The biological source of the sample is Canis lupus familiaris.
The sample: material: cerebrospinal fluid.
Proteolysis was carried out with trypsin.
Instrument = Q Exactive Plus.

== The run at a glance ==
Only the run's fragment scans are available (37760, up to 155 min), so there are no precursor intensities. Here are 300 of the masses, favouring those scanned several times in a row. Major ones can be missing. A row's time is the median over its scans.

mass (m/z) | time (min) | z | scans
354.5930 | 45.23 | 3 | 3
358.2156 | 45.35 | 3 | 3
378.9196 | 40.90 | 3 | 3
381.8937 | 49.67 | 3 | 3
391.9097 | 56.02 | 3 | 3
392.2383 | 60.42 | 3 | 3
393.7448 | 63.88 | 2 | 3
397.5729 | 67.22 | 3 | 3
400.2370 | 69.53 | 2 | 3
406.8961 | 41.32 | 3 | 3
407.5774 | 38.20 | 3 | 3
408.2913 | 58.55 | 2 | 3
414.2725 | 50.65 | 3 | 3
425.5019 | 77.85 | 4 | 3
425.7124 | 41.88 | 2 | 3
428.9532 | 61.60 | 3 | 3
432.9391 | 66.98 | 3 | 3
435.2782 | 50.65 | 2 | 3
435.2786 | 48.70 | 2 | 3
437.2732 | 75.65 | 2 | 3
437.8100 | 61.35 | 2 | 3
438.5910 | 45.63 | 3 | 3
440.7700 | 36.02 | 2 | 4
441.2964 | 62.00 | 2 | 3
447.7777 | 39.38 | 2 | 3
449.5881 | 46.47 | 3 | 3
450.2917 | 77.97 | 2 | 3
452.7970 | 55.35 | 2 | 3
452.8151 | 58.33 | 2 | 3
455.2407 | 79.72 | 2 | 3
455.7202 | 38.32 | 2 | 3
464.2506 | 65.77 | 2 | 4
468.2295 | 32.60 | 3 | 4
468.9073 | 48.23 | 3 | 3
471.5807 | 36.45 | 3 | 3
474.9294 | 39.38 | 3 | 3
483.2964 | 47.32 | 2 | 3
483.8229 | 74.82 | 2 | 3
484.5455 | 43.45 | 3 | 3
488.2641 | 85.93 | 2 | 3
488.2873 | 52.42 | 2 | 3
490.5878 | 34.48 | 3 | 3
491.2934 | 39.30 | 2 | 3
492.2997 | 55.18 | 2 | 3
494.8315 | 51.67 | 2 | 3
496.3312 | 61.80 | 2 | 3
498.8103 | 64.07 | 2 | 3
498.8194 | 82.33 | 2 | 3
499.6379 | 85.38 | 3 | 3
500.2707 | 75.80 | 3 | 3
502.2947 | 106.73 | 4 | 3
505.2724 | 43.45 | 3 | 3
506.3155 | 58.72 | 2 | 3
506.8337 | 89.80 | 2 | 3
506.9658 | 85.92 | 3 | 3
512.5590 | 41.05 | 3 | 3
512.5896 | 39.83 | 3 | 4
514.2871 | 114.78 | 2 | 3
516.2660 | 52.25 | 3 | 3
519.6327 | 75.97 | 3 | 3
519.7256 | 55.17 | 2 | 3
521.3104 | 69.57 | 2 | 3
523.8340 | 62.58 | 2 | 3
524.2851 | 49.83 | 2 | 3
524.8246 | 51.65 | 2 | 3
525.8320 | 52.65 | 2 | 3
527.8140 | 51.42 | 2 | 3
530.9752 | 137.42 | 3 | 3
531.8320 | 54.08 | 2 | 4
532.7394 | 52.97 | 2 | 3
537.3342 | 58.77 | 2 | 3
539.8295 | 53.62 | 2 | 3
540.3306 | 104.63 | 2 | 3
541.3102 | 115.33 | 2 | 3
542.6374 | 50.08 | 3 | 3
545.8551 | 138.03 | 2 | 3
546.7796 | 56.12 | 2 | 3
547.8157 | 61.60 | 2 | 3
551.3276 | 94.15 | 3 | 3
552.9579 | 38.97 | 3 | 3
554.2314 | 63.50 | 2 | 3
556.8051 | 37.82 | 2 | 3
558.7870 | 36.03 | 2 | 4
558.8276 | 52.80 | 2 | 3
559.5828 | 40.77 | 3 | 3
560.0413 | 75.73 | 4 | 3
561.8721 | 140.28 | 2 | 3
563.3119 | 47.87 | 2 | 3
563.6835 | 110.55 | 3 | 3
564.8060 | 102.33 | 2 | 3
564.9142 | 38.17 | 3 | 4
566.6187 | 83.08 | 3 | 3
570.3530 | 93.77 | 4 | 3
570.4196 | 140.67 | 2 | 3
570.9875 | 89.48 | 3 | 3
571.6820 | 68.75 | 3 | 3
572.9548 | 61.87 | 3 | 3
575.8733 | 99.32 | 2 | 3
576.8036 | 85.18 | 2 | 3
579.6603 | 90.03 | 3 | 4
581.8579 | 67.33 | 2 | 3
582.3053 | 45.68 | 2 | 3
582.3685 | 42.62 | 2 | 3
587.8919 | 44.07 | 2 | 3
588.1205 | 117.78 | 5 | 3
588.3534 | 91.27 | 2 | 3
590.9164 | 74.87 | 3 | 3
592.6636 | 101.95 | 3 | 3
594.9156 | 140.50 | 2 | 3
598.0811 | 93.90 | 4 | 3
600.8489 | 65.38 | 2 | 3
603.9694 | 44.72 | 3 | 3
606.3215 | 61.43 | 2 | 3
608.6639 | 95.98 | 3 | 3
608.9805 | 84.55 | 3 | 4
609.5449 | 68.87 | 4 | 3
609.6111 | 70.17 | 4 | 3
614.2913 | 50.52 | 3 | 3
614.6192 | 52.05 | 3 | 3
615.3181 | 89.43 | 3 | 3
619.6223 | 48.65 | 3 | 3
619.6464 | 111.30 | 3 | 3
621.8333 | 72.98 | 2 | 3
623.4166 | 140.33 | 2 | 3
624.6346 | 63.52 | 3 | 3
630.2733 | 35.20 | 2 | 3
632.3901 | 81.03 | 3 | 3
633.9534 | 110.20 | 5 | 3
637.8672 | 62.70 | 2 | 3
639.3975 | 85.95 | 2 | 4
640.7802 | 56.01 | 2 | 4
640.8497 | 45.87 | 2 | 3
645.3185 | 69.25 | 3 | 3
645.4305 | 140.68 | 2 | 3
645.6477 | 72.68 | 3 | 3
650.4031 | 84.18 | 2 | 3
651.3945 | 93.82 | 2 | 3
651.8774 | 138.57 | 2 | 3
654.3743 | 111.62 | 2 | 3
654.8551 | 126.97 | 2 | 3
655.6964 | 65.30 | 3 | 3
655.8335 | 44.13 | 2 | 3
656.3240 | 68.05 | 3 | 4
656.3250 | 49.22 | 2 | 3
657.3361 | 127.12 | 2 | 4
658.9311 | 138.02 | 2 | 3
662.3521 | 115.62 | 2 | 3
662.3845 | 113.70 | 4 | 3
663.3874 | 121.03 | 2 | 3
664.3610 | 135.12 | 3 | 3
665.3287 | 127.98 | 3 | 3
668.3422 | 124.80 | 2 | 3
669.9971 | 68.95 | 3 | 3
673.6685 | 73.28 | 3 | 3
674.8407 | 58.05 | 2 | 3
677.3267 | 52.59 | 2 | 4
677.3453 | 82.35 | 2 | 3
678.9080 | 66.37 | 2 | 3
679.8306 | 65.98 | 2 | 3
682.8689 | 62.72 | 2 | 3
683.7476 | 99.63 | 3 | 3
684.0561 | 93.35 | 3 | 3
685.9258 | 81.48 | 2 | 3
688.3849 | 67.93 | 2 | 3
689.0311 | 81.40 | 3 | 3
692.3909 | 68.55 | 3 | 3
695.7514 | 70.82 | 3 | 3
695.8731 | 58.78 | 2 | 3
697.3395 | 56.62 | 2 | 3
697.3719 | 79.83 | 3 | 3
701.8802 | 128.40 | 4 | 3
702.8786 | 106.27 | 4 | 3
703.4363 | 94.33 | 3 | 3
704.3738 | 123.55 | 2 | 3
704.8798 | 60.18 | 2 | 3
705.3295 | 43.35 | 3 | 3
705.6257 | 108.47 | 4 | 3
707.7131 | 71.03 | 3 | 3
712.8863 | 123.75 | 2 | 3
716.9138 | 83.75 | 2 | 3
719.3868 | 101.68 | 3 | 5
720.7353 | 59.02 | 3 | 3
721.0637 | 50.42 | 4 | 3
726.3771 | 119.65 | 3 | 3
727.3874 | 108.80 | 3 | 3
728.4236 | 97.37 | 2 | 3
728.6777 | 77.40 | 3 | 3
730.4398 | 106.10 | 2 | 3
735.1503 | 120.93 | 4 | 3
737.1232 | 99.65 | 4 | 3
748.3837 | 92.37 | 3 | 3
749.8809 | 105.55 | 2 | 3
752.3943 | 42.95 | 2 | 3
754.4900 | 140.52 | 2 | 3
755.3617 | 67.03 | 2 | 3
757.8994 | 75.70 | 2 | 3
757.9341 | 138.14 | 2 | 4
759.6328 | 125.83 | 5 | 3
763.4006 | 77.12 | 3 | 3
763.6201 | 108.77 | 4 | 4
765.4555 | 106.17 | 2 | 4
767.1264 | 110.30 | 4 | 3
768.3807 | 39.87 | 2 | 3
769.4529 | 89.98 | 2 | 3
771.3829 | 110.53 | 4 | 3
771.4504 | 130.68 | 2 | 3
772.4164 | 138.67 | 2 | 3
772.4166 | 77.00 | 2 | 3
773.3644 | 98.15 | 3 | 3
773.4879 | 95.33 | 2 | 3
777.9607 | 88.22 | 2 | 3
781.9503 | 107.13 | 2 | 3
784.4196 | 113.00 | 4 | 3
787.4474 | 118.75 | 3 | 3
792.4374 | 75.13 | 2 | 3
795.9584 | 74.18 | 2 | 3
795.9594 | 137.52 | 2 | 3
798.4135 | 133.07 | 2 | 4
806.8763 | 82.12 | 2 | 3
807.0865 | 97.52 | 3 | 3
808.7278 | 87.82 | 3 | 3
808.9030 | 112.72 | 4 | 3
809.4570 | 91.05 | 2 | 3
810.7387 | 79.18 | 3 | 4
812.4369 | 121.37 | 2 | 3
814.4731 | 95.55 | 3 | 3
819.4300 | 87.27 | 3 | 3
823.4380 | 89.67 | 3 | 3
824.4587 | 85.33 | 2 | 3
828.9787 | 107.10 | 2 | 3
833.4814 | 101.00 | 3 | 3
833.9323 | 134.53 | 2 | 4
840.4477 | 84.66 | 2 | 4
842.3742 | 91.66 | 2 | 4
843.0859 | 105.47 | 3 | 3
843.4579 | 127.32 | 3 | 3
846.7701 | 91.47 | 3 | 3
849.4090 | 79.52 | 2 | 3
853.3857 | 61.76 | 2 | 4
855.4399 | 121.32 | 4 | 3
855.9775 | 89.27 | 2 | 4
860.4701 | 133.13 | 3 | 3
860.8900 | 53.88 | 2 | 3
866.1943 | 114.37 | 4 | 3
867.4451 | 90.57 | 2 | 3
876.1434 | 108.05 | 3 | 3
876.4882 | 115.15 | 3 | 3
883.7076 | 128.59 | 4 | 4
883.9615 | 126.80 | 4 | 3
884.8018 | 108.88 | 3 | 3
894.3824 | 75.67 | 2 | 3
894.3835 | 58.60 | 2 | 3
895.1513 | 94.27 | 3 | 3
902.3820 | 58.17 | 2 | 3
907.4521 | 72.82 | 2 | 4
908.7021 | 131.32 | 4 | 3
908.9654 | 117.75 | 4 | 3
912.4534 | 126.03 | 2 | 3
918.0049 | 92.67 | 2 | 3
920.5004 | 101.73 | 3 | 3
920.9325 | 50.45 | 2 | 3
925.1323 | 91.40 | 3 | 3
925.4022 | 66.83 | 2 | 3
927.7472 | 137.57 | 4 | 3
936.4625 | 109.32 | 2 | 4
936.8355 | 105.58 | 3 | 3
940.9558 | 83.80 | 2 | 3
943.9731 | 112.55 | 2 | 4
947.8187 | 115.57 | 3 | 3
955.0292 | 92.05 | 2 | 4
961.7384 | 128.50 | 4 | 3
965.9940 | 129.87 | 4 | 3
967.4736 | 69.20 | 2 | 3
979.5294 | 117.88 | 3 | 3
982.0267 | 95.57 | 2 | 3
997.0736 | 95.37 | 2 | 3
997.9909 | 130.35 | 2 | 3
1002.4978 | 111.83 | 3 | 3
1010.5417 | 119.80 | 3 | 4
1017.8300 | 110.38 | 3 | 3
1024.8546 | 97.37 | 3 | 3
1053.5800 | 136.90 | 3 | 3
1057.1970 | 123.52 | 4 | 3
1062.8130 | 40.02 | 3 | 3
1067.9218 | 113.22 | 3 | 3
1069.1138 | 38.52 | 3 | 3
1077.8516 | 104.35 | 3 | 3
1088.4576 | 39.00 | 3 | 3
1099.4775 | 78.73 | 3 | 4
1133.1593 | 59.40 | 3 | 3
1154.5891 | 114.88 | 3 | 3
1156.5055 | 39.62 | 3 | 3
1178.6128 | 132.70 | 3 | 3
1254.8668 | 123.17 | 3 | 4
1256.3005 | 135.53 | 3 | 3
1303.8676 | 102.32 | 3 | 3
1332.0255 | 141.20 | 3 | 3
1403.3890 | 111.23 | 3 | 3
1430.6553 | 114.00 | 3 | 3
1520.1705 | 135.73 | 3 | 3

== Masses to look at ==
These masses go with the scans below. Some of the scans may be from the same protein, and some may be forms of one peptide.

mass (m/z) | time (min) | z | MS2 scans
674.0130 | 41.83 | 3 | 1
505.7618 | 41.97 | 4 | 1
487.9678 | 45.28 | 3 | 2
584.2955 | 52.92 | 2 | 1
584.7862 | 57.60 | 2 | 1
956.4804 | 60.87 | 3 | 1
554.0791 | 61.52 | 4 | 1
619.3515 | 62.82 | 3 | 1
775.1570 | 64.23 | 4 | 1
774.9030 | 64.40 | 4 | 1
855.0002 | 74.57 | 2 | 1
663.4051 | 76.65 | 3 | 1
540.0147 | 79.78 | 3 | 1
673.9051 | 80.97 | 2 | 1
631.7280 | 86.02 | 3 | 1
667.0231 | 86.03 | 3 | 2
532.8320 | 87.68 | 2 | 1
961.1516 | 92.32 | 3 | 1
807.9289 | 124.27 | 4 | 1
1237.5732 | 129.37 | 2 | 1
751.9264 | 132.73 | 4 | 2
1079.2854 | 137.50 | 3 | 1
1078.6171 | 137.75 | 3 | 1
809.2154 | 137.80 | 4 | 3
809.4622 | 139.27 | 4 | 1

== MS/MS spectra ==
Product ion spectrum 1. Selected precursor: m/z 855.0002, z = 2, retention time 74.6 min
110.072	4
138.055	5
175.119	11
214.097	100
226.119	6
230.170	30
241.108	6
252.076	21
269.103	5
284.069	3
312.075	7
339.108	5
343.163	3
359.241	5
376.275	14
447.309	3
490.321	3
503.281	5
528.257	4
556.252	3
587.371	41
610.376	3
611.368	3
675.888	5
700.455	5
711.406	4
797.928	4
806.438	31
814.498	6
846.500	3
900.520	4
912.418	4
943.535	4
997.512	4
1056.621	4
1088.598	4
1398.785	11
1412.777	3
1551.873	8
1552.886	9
Explained peaks: y1 (175.12) | y3 (359.24) | b7++ (611.37) | b8++ (675.89) | b9++ (711.41) | precursor-NH3++ (846.50) | whole tag (230.17)
Candidate peptides:
#1 [+229.1629]-GK[+229.1629]TEAYLEAIR	very likely, 90%

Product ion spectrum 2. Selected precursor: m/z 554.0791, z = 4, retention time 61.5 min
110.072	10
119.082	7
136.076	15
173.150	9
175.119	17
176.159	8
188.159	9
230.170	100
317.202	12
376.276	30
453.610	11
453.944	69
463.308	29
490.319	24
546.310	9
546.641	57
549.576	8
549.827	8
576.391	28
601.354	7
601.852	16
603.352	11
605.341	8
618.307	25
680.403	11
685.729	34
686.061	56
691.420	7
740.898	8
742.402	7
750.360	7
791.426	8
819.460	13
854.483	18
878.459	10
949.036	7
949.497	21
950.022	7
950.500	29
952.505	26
Explained peaks: y1 (376.28) | y2 (463.31) | y3 (576.39) | y4 (691.42) | y5 (854.48) | b6+++ (453.94) | b8++ (819.46) | b8+++ (546.64) | precursor-H2O++++ (549.58) | precursor-NH3++++ (549.83) | int. NK[+229.1629]E (601.35) | Y immonium (136.08) | whole tag (230.17)
Candidate peptides:
#1 [+229.1629]-K[+229.1629]GNK[+229.1629]EDYDLSK[+229.1629]	near certain, 99%

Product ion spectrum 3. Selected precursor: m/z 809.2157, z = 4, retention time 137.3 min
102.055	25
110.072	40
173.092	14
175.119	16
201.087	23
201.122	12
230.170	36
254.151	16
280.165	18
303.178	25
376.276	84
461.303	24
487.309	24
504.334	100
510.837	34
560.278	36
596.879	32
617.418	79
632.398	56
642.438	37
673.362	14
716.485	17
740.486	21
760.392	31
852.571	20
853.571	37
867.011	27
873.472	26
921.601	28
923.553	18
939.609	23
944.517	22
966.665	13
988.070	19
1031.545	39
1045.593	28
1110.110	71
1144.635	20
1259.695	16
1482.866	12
Explained peaks: y1 (376.28) | y2 (504.33) | y3 (617.42) | y4 (716.49) | y9 (1259.70) | b5 (740.49) | b6 (853.57) | b12 (1482.87) | b14++ (867.01) | b15++ (923.55) | b16++ (988.07) | b17++ (1045.59) | b18++ (1110.11) | y2-NH3 (487.31) | int. AE-CO (173.09) | int. AE (201.09) | E immonium (102.06) | H immonium (110.07) | whole tag (230.17)
Candidate peptides:
#1 [+229.1629]-LLNLGLITESQAHILEDEVAEVLQK[+229.1629]	near certain, 99%

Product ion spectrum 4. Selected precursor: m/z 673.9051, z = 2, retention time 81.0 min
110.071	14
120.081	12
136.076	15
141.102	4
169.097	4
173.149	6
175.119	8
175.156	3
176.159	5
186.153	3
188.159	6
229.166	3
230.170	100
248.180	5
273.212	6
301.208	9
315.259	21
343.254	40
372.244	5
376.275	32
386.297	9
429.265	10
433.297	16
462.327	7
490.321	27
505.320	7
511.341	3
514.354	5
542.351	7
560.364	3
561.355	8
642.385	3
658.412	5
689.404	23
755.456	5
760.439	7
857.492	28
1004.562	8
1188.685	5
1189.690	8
Explained peaks: y1 (376.28) | y2 (505.32) | y4 (689.40) | y5 (760.44) | y6 (857.49) | y7 (1004.56) | b1 (343.25) | b2 (490.32) | b4 (658.41) | a1 (315.26) | a2 (462.33) | int. PA-CO (141.10) | int. PA (169.10) | F immonium (120.08) | whole tag (230.17)
Candidate peptides:
#1 [+229.1629]-LFPAPSEK[+229.1629]	near certain, 99%

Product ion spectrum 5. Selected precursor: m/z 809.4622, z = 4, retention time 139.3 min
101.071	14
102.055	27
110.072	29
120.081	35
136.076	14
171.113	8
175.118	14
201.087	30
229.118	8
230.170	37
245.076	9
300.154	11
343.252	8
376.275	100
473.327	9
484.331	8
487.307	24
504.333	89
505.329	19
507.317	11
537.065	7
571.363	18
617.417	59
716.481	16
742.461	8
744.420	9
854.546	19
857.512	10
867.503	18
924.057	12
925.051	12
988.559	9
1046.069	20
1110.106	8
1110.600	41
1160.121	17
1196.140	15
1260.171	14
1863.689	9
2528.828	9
Relative to scan 3, the neutral mass is about 0.99 Da heavier. Shared peaks include scan 3's y1, y2, y3 and y4. Moved by the same mass, divided by the ion's charge: scan 3's b6 to 854.55, b14++ to 867.50, b15++ to 924.06, b16++ to 988.56, b17++ to 1046.07.
Explained peaks: y1 (376.28) | y2 (504.33) | y3 (617.42) | y4 (716.48) | b1 (343.25) | b3 (571.36) | b6 (854.55) | b14++ (867.50) | b15++ (924.06) | b16++ (988.56) | b17++ (1046.07) | b18++ (1110.60) | b19++ (1160.12) | b21++ (1260.17) | y2-NH3 (487.31) | int. LG (171.11) | int. AE (201.09) | int. LN[+0.9840] (229.12) | int. ED (245.08) | int. EVA (300.15) | Q immonium (101.07) | E immonium (102.06) | H immonium (110.07) | whole tag (230.17)
Candidate peptides:
#1 [+229.1629]-LLN[+0.9840]LGLITESQAHILEDEVAEVLQK[+229.1629]	near certain, 98%

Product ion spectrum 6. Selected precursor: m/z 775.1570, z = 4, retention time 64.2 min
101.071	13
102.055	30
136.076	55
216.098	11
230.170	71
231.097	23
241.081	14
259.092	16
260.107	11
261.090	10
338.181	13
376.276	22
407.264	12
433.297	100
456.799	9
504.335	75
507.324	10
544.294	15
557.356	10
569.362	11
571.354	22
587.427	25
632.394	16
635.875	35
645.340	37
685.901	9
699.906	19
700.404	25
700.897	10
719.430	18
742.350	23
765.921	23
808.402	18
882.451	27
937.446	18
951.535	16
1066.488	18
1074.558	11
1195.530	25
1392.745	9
Explained peaks: y1 (376.28) | y2 (433.30) | y3 (504.34) | y4 (632.39) | y5 (719.43) | y14++ (951.54) | b3 (544.29) | b4 (645.34) | b5 (808.40) | b6 (937.45) | b7 (1066.49) | b8 (1195.53) | b11++ (882.45) | b15++ (1074.56) | int. NT (216.10) | int. TE (231.10) | int. EE-H2O (241.08) | int. EE (259.09) | int. PNK[+229.1629] (569.36) | Q immonium (101.07) | E immonium (102.06) | Y immonium (136.08) | whole tag (230.17)
Candidate peptides:
#1 [+229.1629]-EANTYEEEPNK[+229.1629]PTSVTESQAGK[+229.1629] with an M+1 precursor	near certain, 99%

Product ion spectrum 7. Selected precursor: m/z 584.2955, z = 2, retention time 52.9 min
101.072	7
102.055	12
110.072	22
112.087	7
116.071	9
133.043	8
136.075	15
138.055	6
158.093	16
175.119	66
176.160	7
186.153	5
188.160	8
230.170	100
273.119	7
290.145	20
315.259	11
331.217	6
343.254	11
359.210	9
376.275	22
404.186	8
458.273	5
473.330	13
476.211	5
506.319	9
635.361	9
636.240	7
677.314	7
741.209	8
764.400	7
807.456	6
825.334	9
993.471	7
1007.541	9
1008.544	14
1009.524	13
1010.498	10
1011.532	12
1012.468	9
Explained peaks: y1 (175.12) | y2 (290.15) | y3 (404.19) | y6 (825.33) | b1 (343.25) | b2 (506.32) | b3 (635.36) | b4 (764.40) | b6 (993.47) | y1-NH3 (158.09) | y2-NH3 (273.12) | a1 (315.26) | E immonium (102.06) | R-NH3 immonium (112.09) | Y immonium (136.08) | whole tag (230.17)
Candidate peptides:
#1 [+229.1629]-IYEENDR	near certain, 99%

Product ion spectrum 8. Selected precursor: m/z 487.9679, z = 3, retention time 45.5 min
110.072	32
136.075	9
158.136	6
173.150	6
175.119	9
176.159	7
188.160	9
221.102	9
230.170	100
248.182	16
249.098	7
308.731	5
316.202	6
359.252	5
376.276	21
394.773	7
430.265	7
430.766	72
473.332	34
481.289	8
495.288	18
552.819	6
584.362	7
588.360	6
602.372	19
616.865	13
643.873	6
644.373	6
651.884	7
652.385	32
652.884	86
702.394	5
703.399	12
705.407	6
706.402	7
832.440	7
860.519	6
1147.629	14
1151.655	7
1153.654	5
Explained peaks: y1 (376.28) | y2 (473.33) | y3 (602.37) | y6++ (588.36) | b4 (860.52) | b4++ (430.77) | b5++ (495.29) | y1-NH3 (359.25) | y3-H2O (584.36) | whole tag (230.17)
Candidate peptides:
#1 [+229.1629]-GK[+229.1629]TDEPK[+229.1629]	near certain, 98%

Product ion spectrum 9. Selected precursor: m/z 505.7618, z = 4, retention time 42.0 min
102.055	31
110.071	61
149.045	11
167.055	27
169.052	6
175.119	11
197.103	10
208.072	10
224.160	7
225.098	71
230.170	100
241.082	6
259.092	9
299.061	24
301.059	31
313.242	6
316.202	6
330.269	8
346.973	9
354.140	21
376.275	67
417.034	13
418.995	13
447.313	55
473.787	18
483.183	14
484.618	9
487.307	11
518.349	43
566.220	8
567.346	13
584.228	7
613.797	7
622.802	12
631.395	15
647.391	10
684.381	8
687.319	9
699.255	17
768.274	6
Explained peaks: y1 (376.28) | y2 (447.31) | y2++ (224.16) | y3 (518.35) | y4 (647.39) | y6++ (567.35) | b2 (225.10) | b3 (354.14) | b4 (483.18) | b5 (584.23) | b6 (699.26) | b9++ (622.80) | b10++ (687.32) | b5-H2O (566.22) | b7-H2O (768.27) | b9-H2O++ (613.80) | a2 (197.10) | int. EE-H2O (241.08) | int. EE (259.09) | int. K[+229.1629]E (487.31) | E immonium (102.06) | H immonium (110.07) | whole tag (230.17)
Candidate peptides:
#1 SHEETDSTK[+229.1629]EEAAK[+229.1629]	near certain, 99%

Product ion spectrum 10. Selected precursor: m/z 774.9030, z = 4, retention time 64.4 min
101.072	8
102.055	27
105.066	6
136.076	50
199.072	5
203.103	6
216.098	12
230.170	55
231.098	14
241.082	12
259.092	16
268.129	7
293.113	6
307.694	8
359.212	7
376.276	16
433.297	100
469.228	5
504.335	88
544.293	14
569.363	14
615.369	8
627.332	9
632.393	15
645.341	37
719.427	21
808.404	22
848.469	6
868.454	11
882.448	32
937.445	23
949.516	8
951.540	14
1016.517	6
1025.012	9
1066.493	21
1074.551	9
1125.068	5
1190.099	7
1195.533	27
Explained peaks: y1 (376.28) | y2 (433.30) | y3 (504.34) | y4 (632.39) | y5 (719.43) | y6 (848.47) | y7 (949.52) | y14++ (951.54) | b1 (359.21) | b3 (544.29) | b4 (645.34) | b5 (808.40) | b6 (937.45) | b7 (1066.49) | b8 (1195.53) | b11++ (882.45) | b14++ (1025.01) | b15++ (1074.55) | b16++ (1125.07) | y4-NH3 (615.37) | b4-H2O (627.33) | int. TE-CO (203.10) | int. NT (216.10) | int. TE (231.10) | int. EE-H2O (241.08) | int. EE (259.09) | int. YE (293.11) | int. PNK[+229.1629] (569.36) | Q immonium (101.07) | E immonium (102.06) | Y immonium (136.08) | whole tag (230.17)
Candidate peptides:
#1 [+229.1629]-EANTYEEEPNK[+229.1629]PTSVTESQAGK[+229.1629]	near certain, 99%

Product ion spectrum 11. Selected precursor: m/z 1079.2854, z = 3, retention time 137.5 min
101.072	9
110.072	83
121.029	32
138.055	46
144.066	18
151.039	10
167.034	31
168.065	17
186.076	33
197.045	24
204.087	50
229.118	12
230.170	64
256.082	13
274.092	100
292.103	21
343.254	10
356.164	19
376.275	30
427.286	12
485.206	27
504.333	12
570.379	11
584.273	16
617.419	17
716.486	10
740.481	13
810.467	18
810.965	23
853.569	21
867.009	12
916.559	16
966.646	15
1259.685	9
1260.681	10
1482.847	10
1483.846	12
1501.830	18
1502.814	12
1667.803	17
Explained peaks: y1 (376.28) | y2 (504.33) | y3 (617.42) | y4 (716.49) | y6 (916.56) | y9 (1259.69) | y11 (1501.83) | b1 (343.25) | b3 (570.38) | b5 (740.48) | b6 (853.57) | b7 (966.65) | b13++ (810.47) | b14++ (867.01) | Q immonium (101.07) | H immonium (110.07) | whole tag (230.17) | b13++ M+1 (810.97) | y9 M+1 (1260.68)
Candidate peptides:
#1 [+229.1629]-LLNLGLITESQAHILEDEVAEVLQK[+229.1629] with an M+2 precursor	near certain, 99%

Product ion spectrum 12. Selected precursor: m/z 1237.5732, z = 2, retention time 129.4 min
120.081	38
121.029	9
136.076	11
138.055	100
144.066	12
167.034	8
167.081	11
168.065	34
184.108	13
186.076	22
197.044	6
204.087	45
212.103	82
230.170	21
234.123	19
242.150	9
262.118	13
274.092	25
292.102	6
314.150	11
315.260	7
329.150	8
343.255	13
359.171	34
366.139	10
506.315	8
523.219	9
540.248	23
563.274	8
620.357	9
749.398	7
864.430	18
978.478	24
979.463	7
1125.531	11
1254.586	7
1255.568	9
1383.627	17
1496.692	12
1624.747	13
Explained peaks: y2 (329.15) | y4 (540.25) | b1 (343.26) | b2 (506.32) | b3 (620.36) | b4 (749.40) | b5 (864.43) | b6 (978.48) | b7 (1125.53) | b8 (1254.59) | b9 (1383.63) | b10 (1496.69) | b11 (1624.75) | y4-NH3 (523.22) | a1 (315.26) | int. FPN (359.17) | F immonium (120.08) | Y immonium (136.08) | whole tag (230.17)
Candidate peptides:
#1 [+229.1629]-IYNEDNFEELQYFPNFY	near certain, 99%

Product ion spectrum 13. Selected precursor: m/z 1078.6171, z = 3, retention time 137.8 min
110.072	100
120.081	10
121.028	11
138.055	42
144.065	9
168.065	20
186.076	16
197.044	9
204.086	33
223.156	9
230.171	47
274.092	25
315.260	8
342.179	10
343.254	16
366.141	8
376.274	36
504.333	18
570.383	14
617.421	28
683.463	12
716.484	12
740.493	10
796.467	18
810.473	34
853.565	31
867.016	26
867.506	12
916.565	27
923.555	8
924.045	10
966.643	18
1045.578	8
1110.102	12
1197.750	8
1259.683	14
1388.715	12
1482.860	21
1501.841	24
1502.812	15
Same neutral mass as scan 3, at another charge and at about the same time. The peaks in common include that scan's b15++, b17++, b18++, y1, y2, y3, y4 and y9.
Explained peaks: y1 (376.27) | y2 (504.33) | y3 (617.42) | y4 (716.48) | y6 (916.57) | y9 (1259.68) | y11 (1501.84) | b1 (343.25) | b3 (570.38) | b4 (683.46) | b5 (740.49) | b6 (853.57) | b7 (966.64) | b12 (1482.86) | b13++ (810.47) | b14++ (867.02) | b15++ (923.56) | b17++ (1045.58) | b18++ (1110.10) | a1 (315.26) | H immonium (110.07) | whole tag (230.17)
Candidate peptides:
#1 [+229.1629]-LLNLGLITESQAHILEDEVAEVLQK[+229.1629]	near certain, 99%

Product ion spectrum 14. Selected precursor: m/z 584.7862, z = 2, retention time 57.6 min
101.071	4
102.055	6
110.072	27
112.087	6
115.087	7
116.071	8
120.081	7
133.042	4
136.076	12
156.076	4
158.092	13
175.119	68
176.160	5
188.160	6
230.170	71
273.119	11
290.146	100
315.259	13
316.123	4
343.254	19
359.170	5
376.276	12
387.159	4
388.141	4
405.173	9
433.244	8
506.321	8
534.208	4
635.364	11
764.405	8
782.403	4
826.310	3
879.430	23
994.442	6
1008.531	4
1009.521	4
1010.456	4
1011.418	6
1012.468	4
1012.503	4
Against scan 7, this peptide measures about 0.98 Da heavier. Shared peaks include that scan's b1, b2, b3, b4, y1 and y2. Moved by the same mass: scan 7's b6 to 994.44, y3 to 405.17, y6 to 826.31.
Explained peaks: y1 (175.12) | y2 (290.15) | y3 (405.17) | y4 (534.21) | y6 (826.31) | b1 (343.25) | b2 (506.32) | b3 (635.36) | b4 (764.41) | b5 (879.43) | b6 (994.44) | y1-NH3 (158.09) | y2-NH3 (273.12) | y3-H2O (387.16) | y3-NH3 (388.14) | a1 (315.26) | E immonium (102.06) | R-NH3 immonium (112.09) | Y immonium (136.08) | whole tag (230.17)
Candidate peptides:
#1 [+229.1629]-IYEEN[+0.9840]DR	near certain, 99%

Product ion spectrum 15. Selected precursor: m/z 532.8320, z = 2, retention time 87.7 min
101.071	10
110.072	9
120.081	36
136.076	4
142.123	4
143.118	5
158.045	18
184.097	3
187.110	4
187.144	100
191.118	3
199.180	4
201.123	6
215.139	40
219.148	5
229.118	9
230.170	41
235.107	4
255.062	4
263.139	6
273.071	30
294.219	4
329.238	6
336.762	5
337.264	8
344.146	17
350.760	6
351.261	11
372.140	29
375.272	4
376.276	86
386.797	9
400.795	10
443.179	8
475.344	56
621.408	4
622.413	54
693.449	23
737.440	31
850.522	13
Explained peaks: y1 (376.28) | y2 (475.34) | y3 (622.41) | y4 (737.44) | y5 (850.52) | b2 (215.14) | a2 (187.14) | int. ID-CO (201.12) | int. ID (229.12) | F immonium (120.08) | whole tag (230.17)
Candidate peptides:
#1 TLIDFVK[+229.1629]	near certain, 99%

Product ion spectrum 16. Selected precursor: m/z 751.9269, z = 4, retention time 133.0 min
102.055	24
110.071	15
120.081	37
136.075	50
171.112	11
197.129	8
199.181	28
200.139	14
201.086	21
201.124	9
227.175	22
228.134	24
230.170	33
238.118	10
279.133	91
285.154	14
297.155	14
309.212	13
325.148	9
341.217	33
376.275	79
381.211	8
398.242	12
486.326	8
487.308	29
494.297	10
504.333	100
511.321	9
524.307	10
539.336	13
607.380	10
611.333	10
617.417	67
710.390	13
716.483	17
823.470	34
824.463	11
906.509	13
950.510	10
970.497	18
Against scan 13, this peptide measures about 229.15 Da lighter. Recurring here: that scan's y1, y2, y3 and y4.
Explained peaks: y1 (376.28) | y2 (504.33) | y3 (617.42) | y3++ (309.21) | y4 (716.48) | b2 (227.18) | b3 (341.22) | b5 (511.32) | y2-H2O (486.33) | y2-NH3 (487.31) | b5-NH3 (494.30) | b6-NH3 (607.38) | a2 (199.18) | int. LG (171.11) | int. LN-CO (200.14) | int. AE (201.09) | int. LN (228.13) | int. NLG (285.15) | int. LNLG (398.24) | E immonium (102.06) | H immonium (110.07) | whole tag (230.17)
Candidate peptides:
#1 LLNLGLITESQAHILEDEVAEVLQK[+229.1629]	very likely, 90%

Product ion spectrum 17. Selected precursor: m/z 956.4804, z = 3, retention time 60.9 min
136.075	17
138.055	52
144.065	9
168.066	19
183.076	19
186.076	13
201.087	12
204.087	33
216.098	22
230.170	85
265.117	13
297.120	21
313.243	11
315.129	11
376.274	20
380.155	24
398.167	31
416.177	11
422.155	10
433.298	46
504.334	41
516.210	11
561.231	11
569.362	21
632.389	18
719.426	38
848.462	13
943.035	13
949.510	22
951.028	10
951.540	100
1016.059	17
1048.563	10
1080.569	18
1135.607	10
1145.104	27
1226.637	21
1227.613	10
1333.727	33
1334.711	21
Compared with scan 10, this peptide measures about 229.16 Da lighter. Shared peaks include scan 10's y1, y2, y3, y4, y5, y6, y7 and y14++. Shifted by that mass: scan 10's b3 to 315.13, b4 to 416.18.
Explained peaks: y1 (376.27) | y2 (433.30) | y3 (504.33) | y4 (632.39) | y5 (719.43) | y6 (848.46) | y7 (949.51) | y8 (1048.56) | y9 (1135.61) | y11 (1333.73) | y14++ (951.54) | y15++ (1016.06) | y16++ (1080.57) | y17++ (1145.10) | y18++ (1226.64) | b2 (201.09) | b3 (315.13) | b4 (416.18) | y14-NH3++ (943.04) | b2-H2O (183.08) | b3-H2O (297.12) | b4-H2O (398.17) | b5-H2O (561.23) | int. NT (216.10) | int. TY (265.12) | int. YEE (422.16) | int. PNK[+229.1629] (569.36) | Y immonium (136.08) | whole tag (230.17)
Candidate peptides:
#1 EANTYEEEPNK[+229.1629]PTSVTESQAGK[+229.1629]	near certain, 99%

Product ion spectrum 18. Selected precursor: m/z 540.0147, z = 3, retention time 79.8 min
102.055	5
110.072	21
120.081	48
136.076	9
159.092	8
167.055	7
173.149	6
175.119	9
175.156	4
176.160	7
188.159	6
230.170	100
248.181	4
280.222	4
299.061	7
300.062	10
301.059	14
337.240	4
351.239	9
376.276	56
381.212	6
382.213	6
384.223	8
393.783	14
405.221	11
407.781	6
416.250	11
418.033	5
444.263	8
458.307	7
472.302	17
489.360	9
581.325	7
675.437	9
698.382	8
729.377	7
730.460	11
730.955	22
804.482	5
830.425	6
Explained peaks: y1 (376.28) | y2 (489.36) | y3 (675.44) | y4 (804.48) | b2++ (351.24) | b3++ (407.78) | b4++ (472.30) | E immonium (102.06) | W immonium (159.09) | whole tag (230.17)
Candidate peptides:
#1 [+229.1629]-K[+229.1629]NIEWLK[+229.1629]	near certain, 99%

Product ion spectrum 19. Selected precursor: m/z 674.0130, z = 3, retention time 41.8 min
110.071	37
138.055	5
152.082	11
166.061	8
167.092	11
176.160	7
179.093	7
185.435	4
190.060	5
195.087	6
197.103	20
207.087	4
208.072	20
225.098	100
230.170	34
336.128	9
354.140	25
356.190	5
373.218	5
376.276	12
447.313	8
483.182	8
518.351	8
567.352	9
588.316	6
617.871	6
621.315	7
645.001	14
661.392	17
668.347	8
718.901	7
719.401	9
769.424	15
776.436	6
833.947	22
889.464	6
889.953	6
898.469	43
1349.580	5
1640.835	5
The same neutral mass as scan 9, at another charge and at about the same time. The peaks in common include that scan's b2, b3, b4, y1, y2, y3 and y6++.
Explained peaks: y1 (376.28) | y2 (447.31) | y3 (518.35) | y5 (776.44) | y6++ (567.35) | y7++ (617.87) | y8++ (661.39) | y9++ (718.90) | y10++ (769.42) | y11++ (833.95) | y12++ (898.47) | y13+++ (645.00) | b2 (225.10) | b3 (354.14) | b4 (483.18) | y12-H2O++ (889.46) | y12-NH3++ (889.95) | b2-H2O (207.09) | b3-H2O (336.13) | a2 (197.10) | precursor-NH3+++ (668.35) | H immonium (110.07) | whole tag (230.17) | y9++ M+1 (719.40)
Candidate peptides:
#1 SHEETDSTK[+229.1629]EEAAK[+229.1629]	near certain, 99%

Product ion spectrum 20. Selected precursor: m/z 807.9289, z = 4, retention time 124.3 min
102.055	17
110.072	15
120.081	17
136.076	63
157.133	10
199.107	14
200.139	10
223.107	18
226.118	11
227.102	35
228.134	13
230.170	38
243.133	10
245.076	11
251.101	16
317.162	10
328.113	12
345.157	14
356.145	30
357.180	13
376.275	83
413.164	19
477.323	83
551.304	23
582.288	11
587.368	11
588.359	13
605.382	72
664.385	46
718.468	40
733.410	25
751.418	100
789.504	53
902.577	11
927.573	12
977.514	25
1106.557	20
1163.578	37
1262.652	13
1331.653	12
Explained peaks: y1 (376.28) | y2 (477.32) | y3 (605.38) | y4 (718.47) | y5 (789.50) | b3 (551.30) | b4 (664.39) | b5 (751.42) | b7 (977.51) | b8 (1106.56) | b9 (1163.58) | b10 (1262.65) | y3-H2O (587.37) | y3-NH3 (588.36) | b5-H2O (733.41) | int. PE-CO (199.11) | int. NL-CO (200.14) | int. SY-CO (223.11) | int. PE (227.10) | int. NL (228.13) | int. LE (243.13) | int. DE (245.08) | int. SY (251.10) | int. PEE (356.15) | int. PEEG (413.16) | E immonium (102.06) | Y immonium (136.08) | whole tag (230.17)
Candidate peptides:
#1 [+229.1629]-YGTISPEEGVSYLENLDETIALQTK[+229.1629]	near certain, 99%

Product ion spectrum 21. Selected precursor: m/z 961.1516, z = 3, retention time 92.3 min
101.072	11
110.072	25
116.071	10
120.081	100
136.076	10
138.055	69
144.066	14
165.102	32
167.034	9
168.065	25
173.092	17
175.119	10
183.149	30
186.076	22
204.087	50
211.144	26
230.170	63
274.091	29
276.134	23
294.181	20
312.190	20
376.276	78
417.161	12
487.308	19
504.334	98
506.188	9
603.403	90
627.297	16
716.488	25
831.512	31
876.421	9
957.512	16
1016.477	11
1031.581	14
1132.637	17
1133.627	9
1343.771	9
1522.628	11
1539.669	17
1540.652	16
Explained peaks: y1 (376.28) | y2 (504.33) | y3 (603.40) | y4 (716.49) | y5 (831.51) | y8 (1132.64) | b2 (276.13) | b4 (506.19) | b14 (1539.67) | y2-NH3 (487.31) | int. TA (173.09) | int. PL-CO (183.15) | int. PL (211.14) | int. TPL-H2O (294.18) | int. TPL (312.19) | int. TAED (417.16) | int. PLTAED (627.30) | Q immonium (101.07) | H immonium (110.07) | F immonium (120.08) | whole tag (230.17)
Candidate peptides:
#1 FQDDPDGLHQLDGTPLTAEDIVQK[+229.1629]	very likely, 90%

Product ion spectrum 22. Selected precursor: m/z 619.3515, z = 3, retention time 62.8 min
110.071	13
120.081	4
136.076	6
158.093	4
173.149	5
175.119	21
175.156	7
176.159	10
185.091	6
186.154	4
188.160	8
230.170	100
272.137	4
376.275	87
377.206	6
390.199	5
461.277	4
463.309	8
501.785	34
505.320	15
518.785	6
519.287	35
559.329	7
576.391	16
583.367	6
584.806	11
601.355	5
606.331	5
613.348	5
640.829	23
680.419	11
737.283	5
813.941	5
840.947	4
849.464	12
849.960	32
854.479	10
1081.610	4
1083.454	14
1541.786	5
Relative to scan 2, the neutral mass is about 357.25 Da lighter. Shared peaks include that scan's y1, y2, y3 and y5. Shifted by that mass, divided by the ion's charge: that scan's b8++ to 640.83 (b7++ here).
Explained peaks: y1 (376.28) | y2 (463.31) | y3 (576.39) | y5 (854.48) | b5++ (501.79) | b7++ (640.83) | precursor-H2O+++ (613.35) | Y immonium (136.08) | whole tag (230.17)
Candidate peptides:
#1 [+229.1629]-GNK[+229.1629]EDYDLSK[+229.1629]	very likely, 90%

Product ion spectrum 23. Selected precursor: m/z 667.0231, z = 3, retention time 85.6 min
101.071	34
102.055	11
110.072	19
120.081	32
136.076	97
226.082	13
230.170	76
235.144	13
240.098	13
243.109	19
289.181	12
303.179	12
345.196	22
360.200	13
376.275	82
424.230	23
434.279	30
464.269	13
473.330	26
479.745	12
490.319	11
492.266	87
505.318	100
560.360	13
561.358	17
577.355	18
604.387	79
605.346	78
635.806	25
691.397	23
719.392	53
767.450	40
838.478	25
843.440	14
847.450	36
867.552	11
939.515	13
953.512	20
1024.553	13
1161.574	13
Explained peaks: y1 (376.28) | y2 (505.32) | y3 (604.39) | y4 (767.45) | y6 (953.51) | y7 (1024.55) | b1 (345.20) | b2 (492.27) | b3 (605.35) | b4 (719.39) | b5 (847.45) | b8 (1161.57) | a2 (464.27) | a3 (577.36) | a4 (691.40) | int. NQ (243.11) | Q immonium (101.07) | E immonium (102.06) | F immonium (120.08) | Y immonium (136.08) | whole tag (230.17)
Candidate peptides:
#1 [+229.1629]-DFINQQADAYVEK[+229.1629]	near certain, 99%

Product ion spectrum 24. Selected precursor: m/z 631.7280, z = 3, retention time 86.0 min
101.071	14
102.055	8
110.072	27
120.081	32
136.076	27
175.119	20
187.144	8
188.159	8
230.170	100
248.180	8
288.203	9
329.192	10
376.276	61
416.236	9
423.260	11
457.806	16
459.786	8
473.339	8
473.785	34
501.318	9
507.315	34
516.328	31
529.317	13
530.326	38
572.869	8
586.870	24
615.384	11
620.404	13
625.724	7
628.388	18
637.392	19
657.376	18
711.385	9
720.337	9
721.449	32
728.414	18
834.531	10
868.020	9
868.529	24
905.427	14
Explained peaks: y1 (376.28) | y2 (507.32) | y3 (620.40) | y4 (721.45) | y5 (834.53) | b3++ (423.26) | b4++ (473.79) | b5++ (530.33) | b6++ (586.87) | b7++ (637.39) | y7-NH3++ (516.33) | b7-H2O++ (628.39) | precursor-H2O+++ (625.72) | E immonium (102.06) | whole tag (230.17)
Candidate peptides:
#1 [+229.1629]-EK[+229.1629]ETLITIMK[+229.1629]	near certain, 99%

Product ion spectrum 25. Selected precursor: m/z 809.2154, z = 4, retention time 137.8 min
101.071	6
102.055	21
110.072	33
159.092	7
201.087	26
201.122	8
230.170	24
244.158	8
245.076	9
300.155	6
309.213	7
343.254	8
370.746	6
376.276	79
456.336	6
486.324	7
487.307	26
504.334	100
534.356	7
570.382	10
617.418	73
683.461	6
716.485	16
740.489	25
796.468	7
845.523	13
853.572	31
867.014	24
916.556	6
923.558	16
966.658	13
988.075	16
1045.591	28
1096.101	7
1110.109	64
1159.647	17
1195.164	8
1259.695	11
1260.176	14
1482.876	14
The same precursor as scan 3. Recurring here: that scan's b16++, b17++, b18++, y1, y2, y3, y4 and y9.
Explained peaks: y1 (376.28) | y2 (504.33) | y3 (617.42) | y3++ (309.21) | y4 (716.49) | y5 (845.52) | y6 (916.56) | y9 (1259.70) | b1 (343.25) | b2 (456.34) | b3 (570.38) | b4 (683.46) | b5 (740.49) | b6 (853.57) | b7 (966.66) | b12 (1482.88) | b14++ (867.01) | b15++ (923.56) | b16++ (988.08) | b17++ (1045.59) | b18++ (1110.11) | b19++ (1159.65) | b20++ (1195.16) | y2-H2O (486.32) | y2-NH3 (487.31) | y2-NH3++ (244.16) | int. AE (201.09) | int. ED (245.08) | int. EVA (300.16) | Q immonium (101.07) | E immonium (102.06) | H immonium (110.07) | whole tag (230.17)
Candidate peptides:
#1 [+229.1629]-LLNLGLITESQAHILEDEVAEVLQK[+229.1629]	near certain, 99%

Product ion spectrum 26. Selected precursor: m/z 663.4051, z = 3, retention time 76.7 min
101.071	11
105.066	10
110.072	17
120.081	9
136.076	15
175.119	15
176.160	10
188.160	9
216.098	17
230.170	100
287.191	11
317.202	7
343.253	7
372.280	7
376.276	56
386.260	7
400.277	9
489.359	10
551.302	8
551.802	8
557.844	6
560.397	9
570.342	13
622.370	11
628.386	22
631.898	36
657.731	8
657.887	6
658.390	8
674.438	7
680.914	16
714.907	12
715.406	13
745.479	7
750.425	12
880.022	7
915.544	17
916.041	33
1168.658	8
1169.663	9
Explained peaks: y1 (376.28) | y2 (489.36) | y3 (560.40) | y4 (674.44) | y5 (745.48) | y8++ (680.91) | b1 (287.19) | b2 (400.28) | b4 (628.39) | b6++ (557.84) | b7++ (622.37) | b8++ (657.89) | b9++ (714.91) | b10++ (750.43) | a2 (372.28) | precursor-NH3+++ (657.73) | whole tag (230.17) | b8++ M+1 (658.39) | b9++ M+1 (715.41)
Candidate peptides:
#1 [+229.1629]-GILDK[+229.1629]EEANAIK[+229.1629]	near certain, 99%

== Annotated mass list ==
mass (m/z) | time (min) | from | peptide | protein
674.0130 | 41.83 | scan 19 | SHEETDSTK[+229.1629]EEAAK[+229.1629] | SCG3
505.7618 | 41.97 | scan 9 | SHEETDSTK[+229.1629]EEAAK[+229.1629] | SCG3
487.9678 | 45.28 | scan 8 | [+229.1629]-GK[+229.1629]TDEPK[+229.1629] | SCG3
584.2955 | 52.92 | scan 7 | [+229.1629]-IYEENDR | SCG3
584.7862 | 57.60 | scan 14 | [+229.1629]-IYEEN[+0.9840]DR | SCG3
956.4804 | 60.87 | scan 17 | EANTYEEEPNK[+229.1629]PTSVTESQAGK[+229.1629] | SCG3
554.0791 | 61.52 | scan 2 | [+229.1629]-K[+229.1629]GNK[+229.1629]EDYDLSK[+229.1629] | SCG3
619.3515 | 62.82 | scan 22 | [+229.1629]-GNK[+229.1629]EDYDLSK[+229.1629] | SCG3
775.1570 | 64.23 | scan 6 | [+229.1629]-EANTYEEEPNK[+229.1629]PTSVTESQAGK[+229.1629] with an M+1 precursor | SCG3
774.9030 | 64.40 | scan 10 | [+229.1629]-EANTYEEEPNK[+229.1629]PTSVTESQAGK[+229.1629] | SCG3
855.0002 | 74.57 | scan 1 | [+229.1629]-GK[+229.1629]TEAYLEAIR | SCG3
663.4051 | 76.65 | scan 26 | [+229.1629]-GILDK[+229.1629]EEANAIK[+229.1629] | SCG3
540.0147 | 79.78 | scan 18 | [+229.1629]-K[+229.1629]NIEWLK[+229.1629] | SCG3
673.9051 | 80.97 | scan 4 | [+229.1629]-LFPAPSEK[+229.1629] | SCG3
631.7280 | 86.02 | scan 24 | [+229.1629]-EK[+229.1629]ETLITIMK[+229.1629] | SCG3
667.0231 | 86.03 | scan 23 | [+229.1629]-DFINQQADAYVEK[+229.1629] | SCG3
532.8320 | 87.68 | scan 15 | TLIDFVK[+229.1629] | SCG3
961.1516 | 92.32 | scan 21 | FQDDPDGLHQLDGTPLTAEDIVQK[+229.1629] | SCG3
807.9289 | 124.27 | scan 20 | [+229.1629]-YGTISPEEGVSYLENLDETIALQTK[+229.1629] | SCG3
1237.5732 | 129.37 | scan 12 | [+229.1629]-IYNEDNFEELQYFPNFY | SCG3
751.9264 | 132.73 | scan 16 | LLNLGLITESQAHILEDEVAEVLQK[+229.1629] | SCG3
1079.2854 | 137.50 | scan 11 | [+229.1629]-LLNLGLITESQAHILEDEVAEVLQK[+229.1629] with an M+2 precursor | SCG3
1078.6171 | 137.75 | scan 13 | [+229.1629]-LLNLGLITESQAHILEDEVAEVLQK[+229.1629] | SCG3
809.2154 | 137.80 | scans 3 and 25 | [+229.1629]-LLNLGLITESQAHILEDEVAEVLQK[+229.1629] | SCG3
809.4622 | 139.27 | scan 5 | [+229.1629]-LLN[+0.9840]LGLITESQAHILEDEVAEVLQK[+229.1629] | SCG3

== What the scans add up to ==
- Scans 1, 2, 3, 4, 5, 6, 7, 8, 9, 10, 11, 12, 13, 14, 15, 16, 17, 18, 19, 20, 21, 22, 23, 24, 25 and 26: 17 peptides of Secretogranin-3 (SCG3, A0A8C0TMW7). These scans cover residues 249-272, 277-283, 293-317, 322-343, 383-399, 413-429, 434-458, 472-493, 512-536, 541-551 and 554-578 of its 584 residues.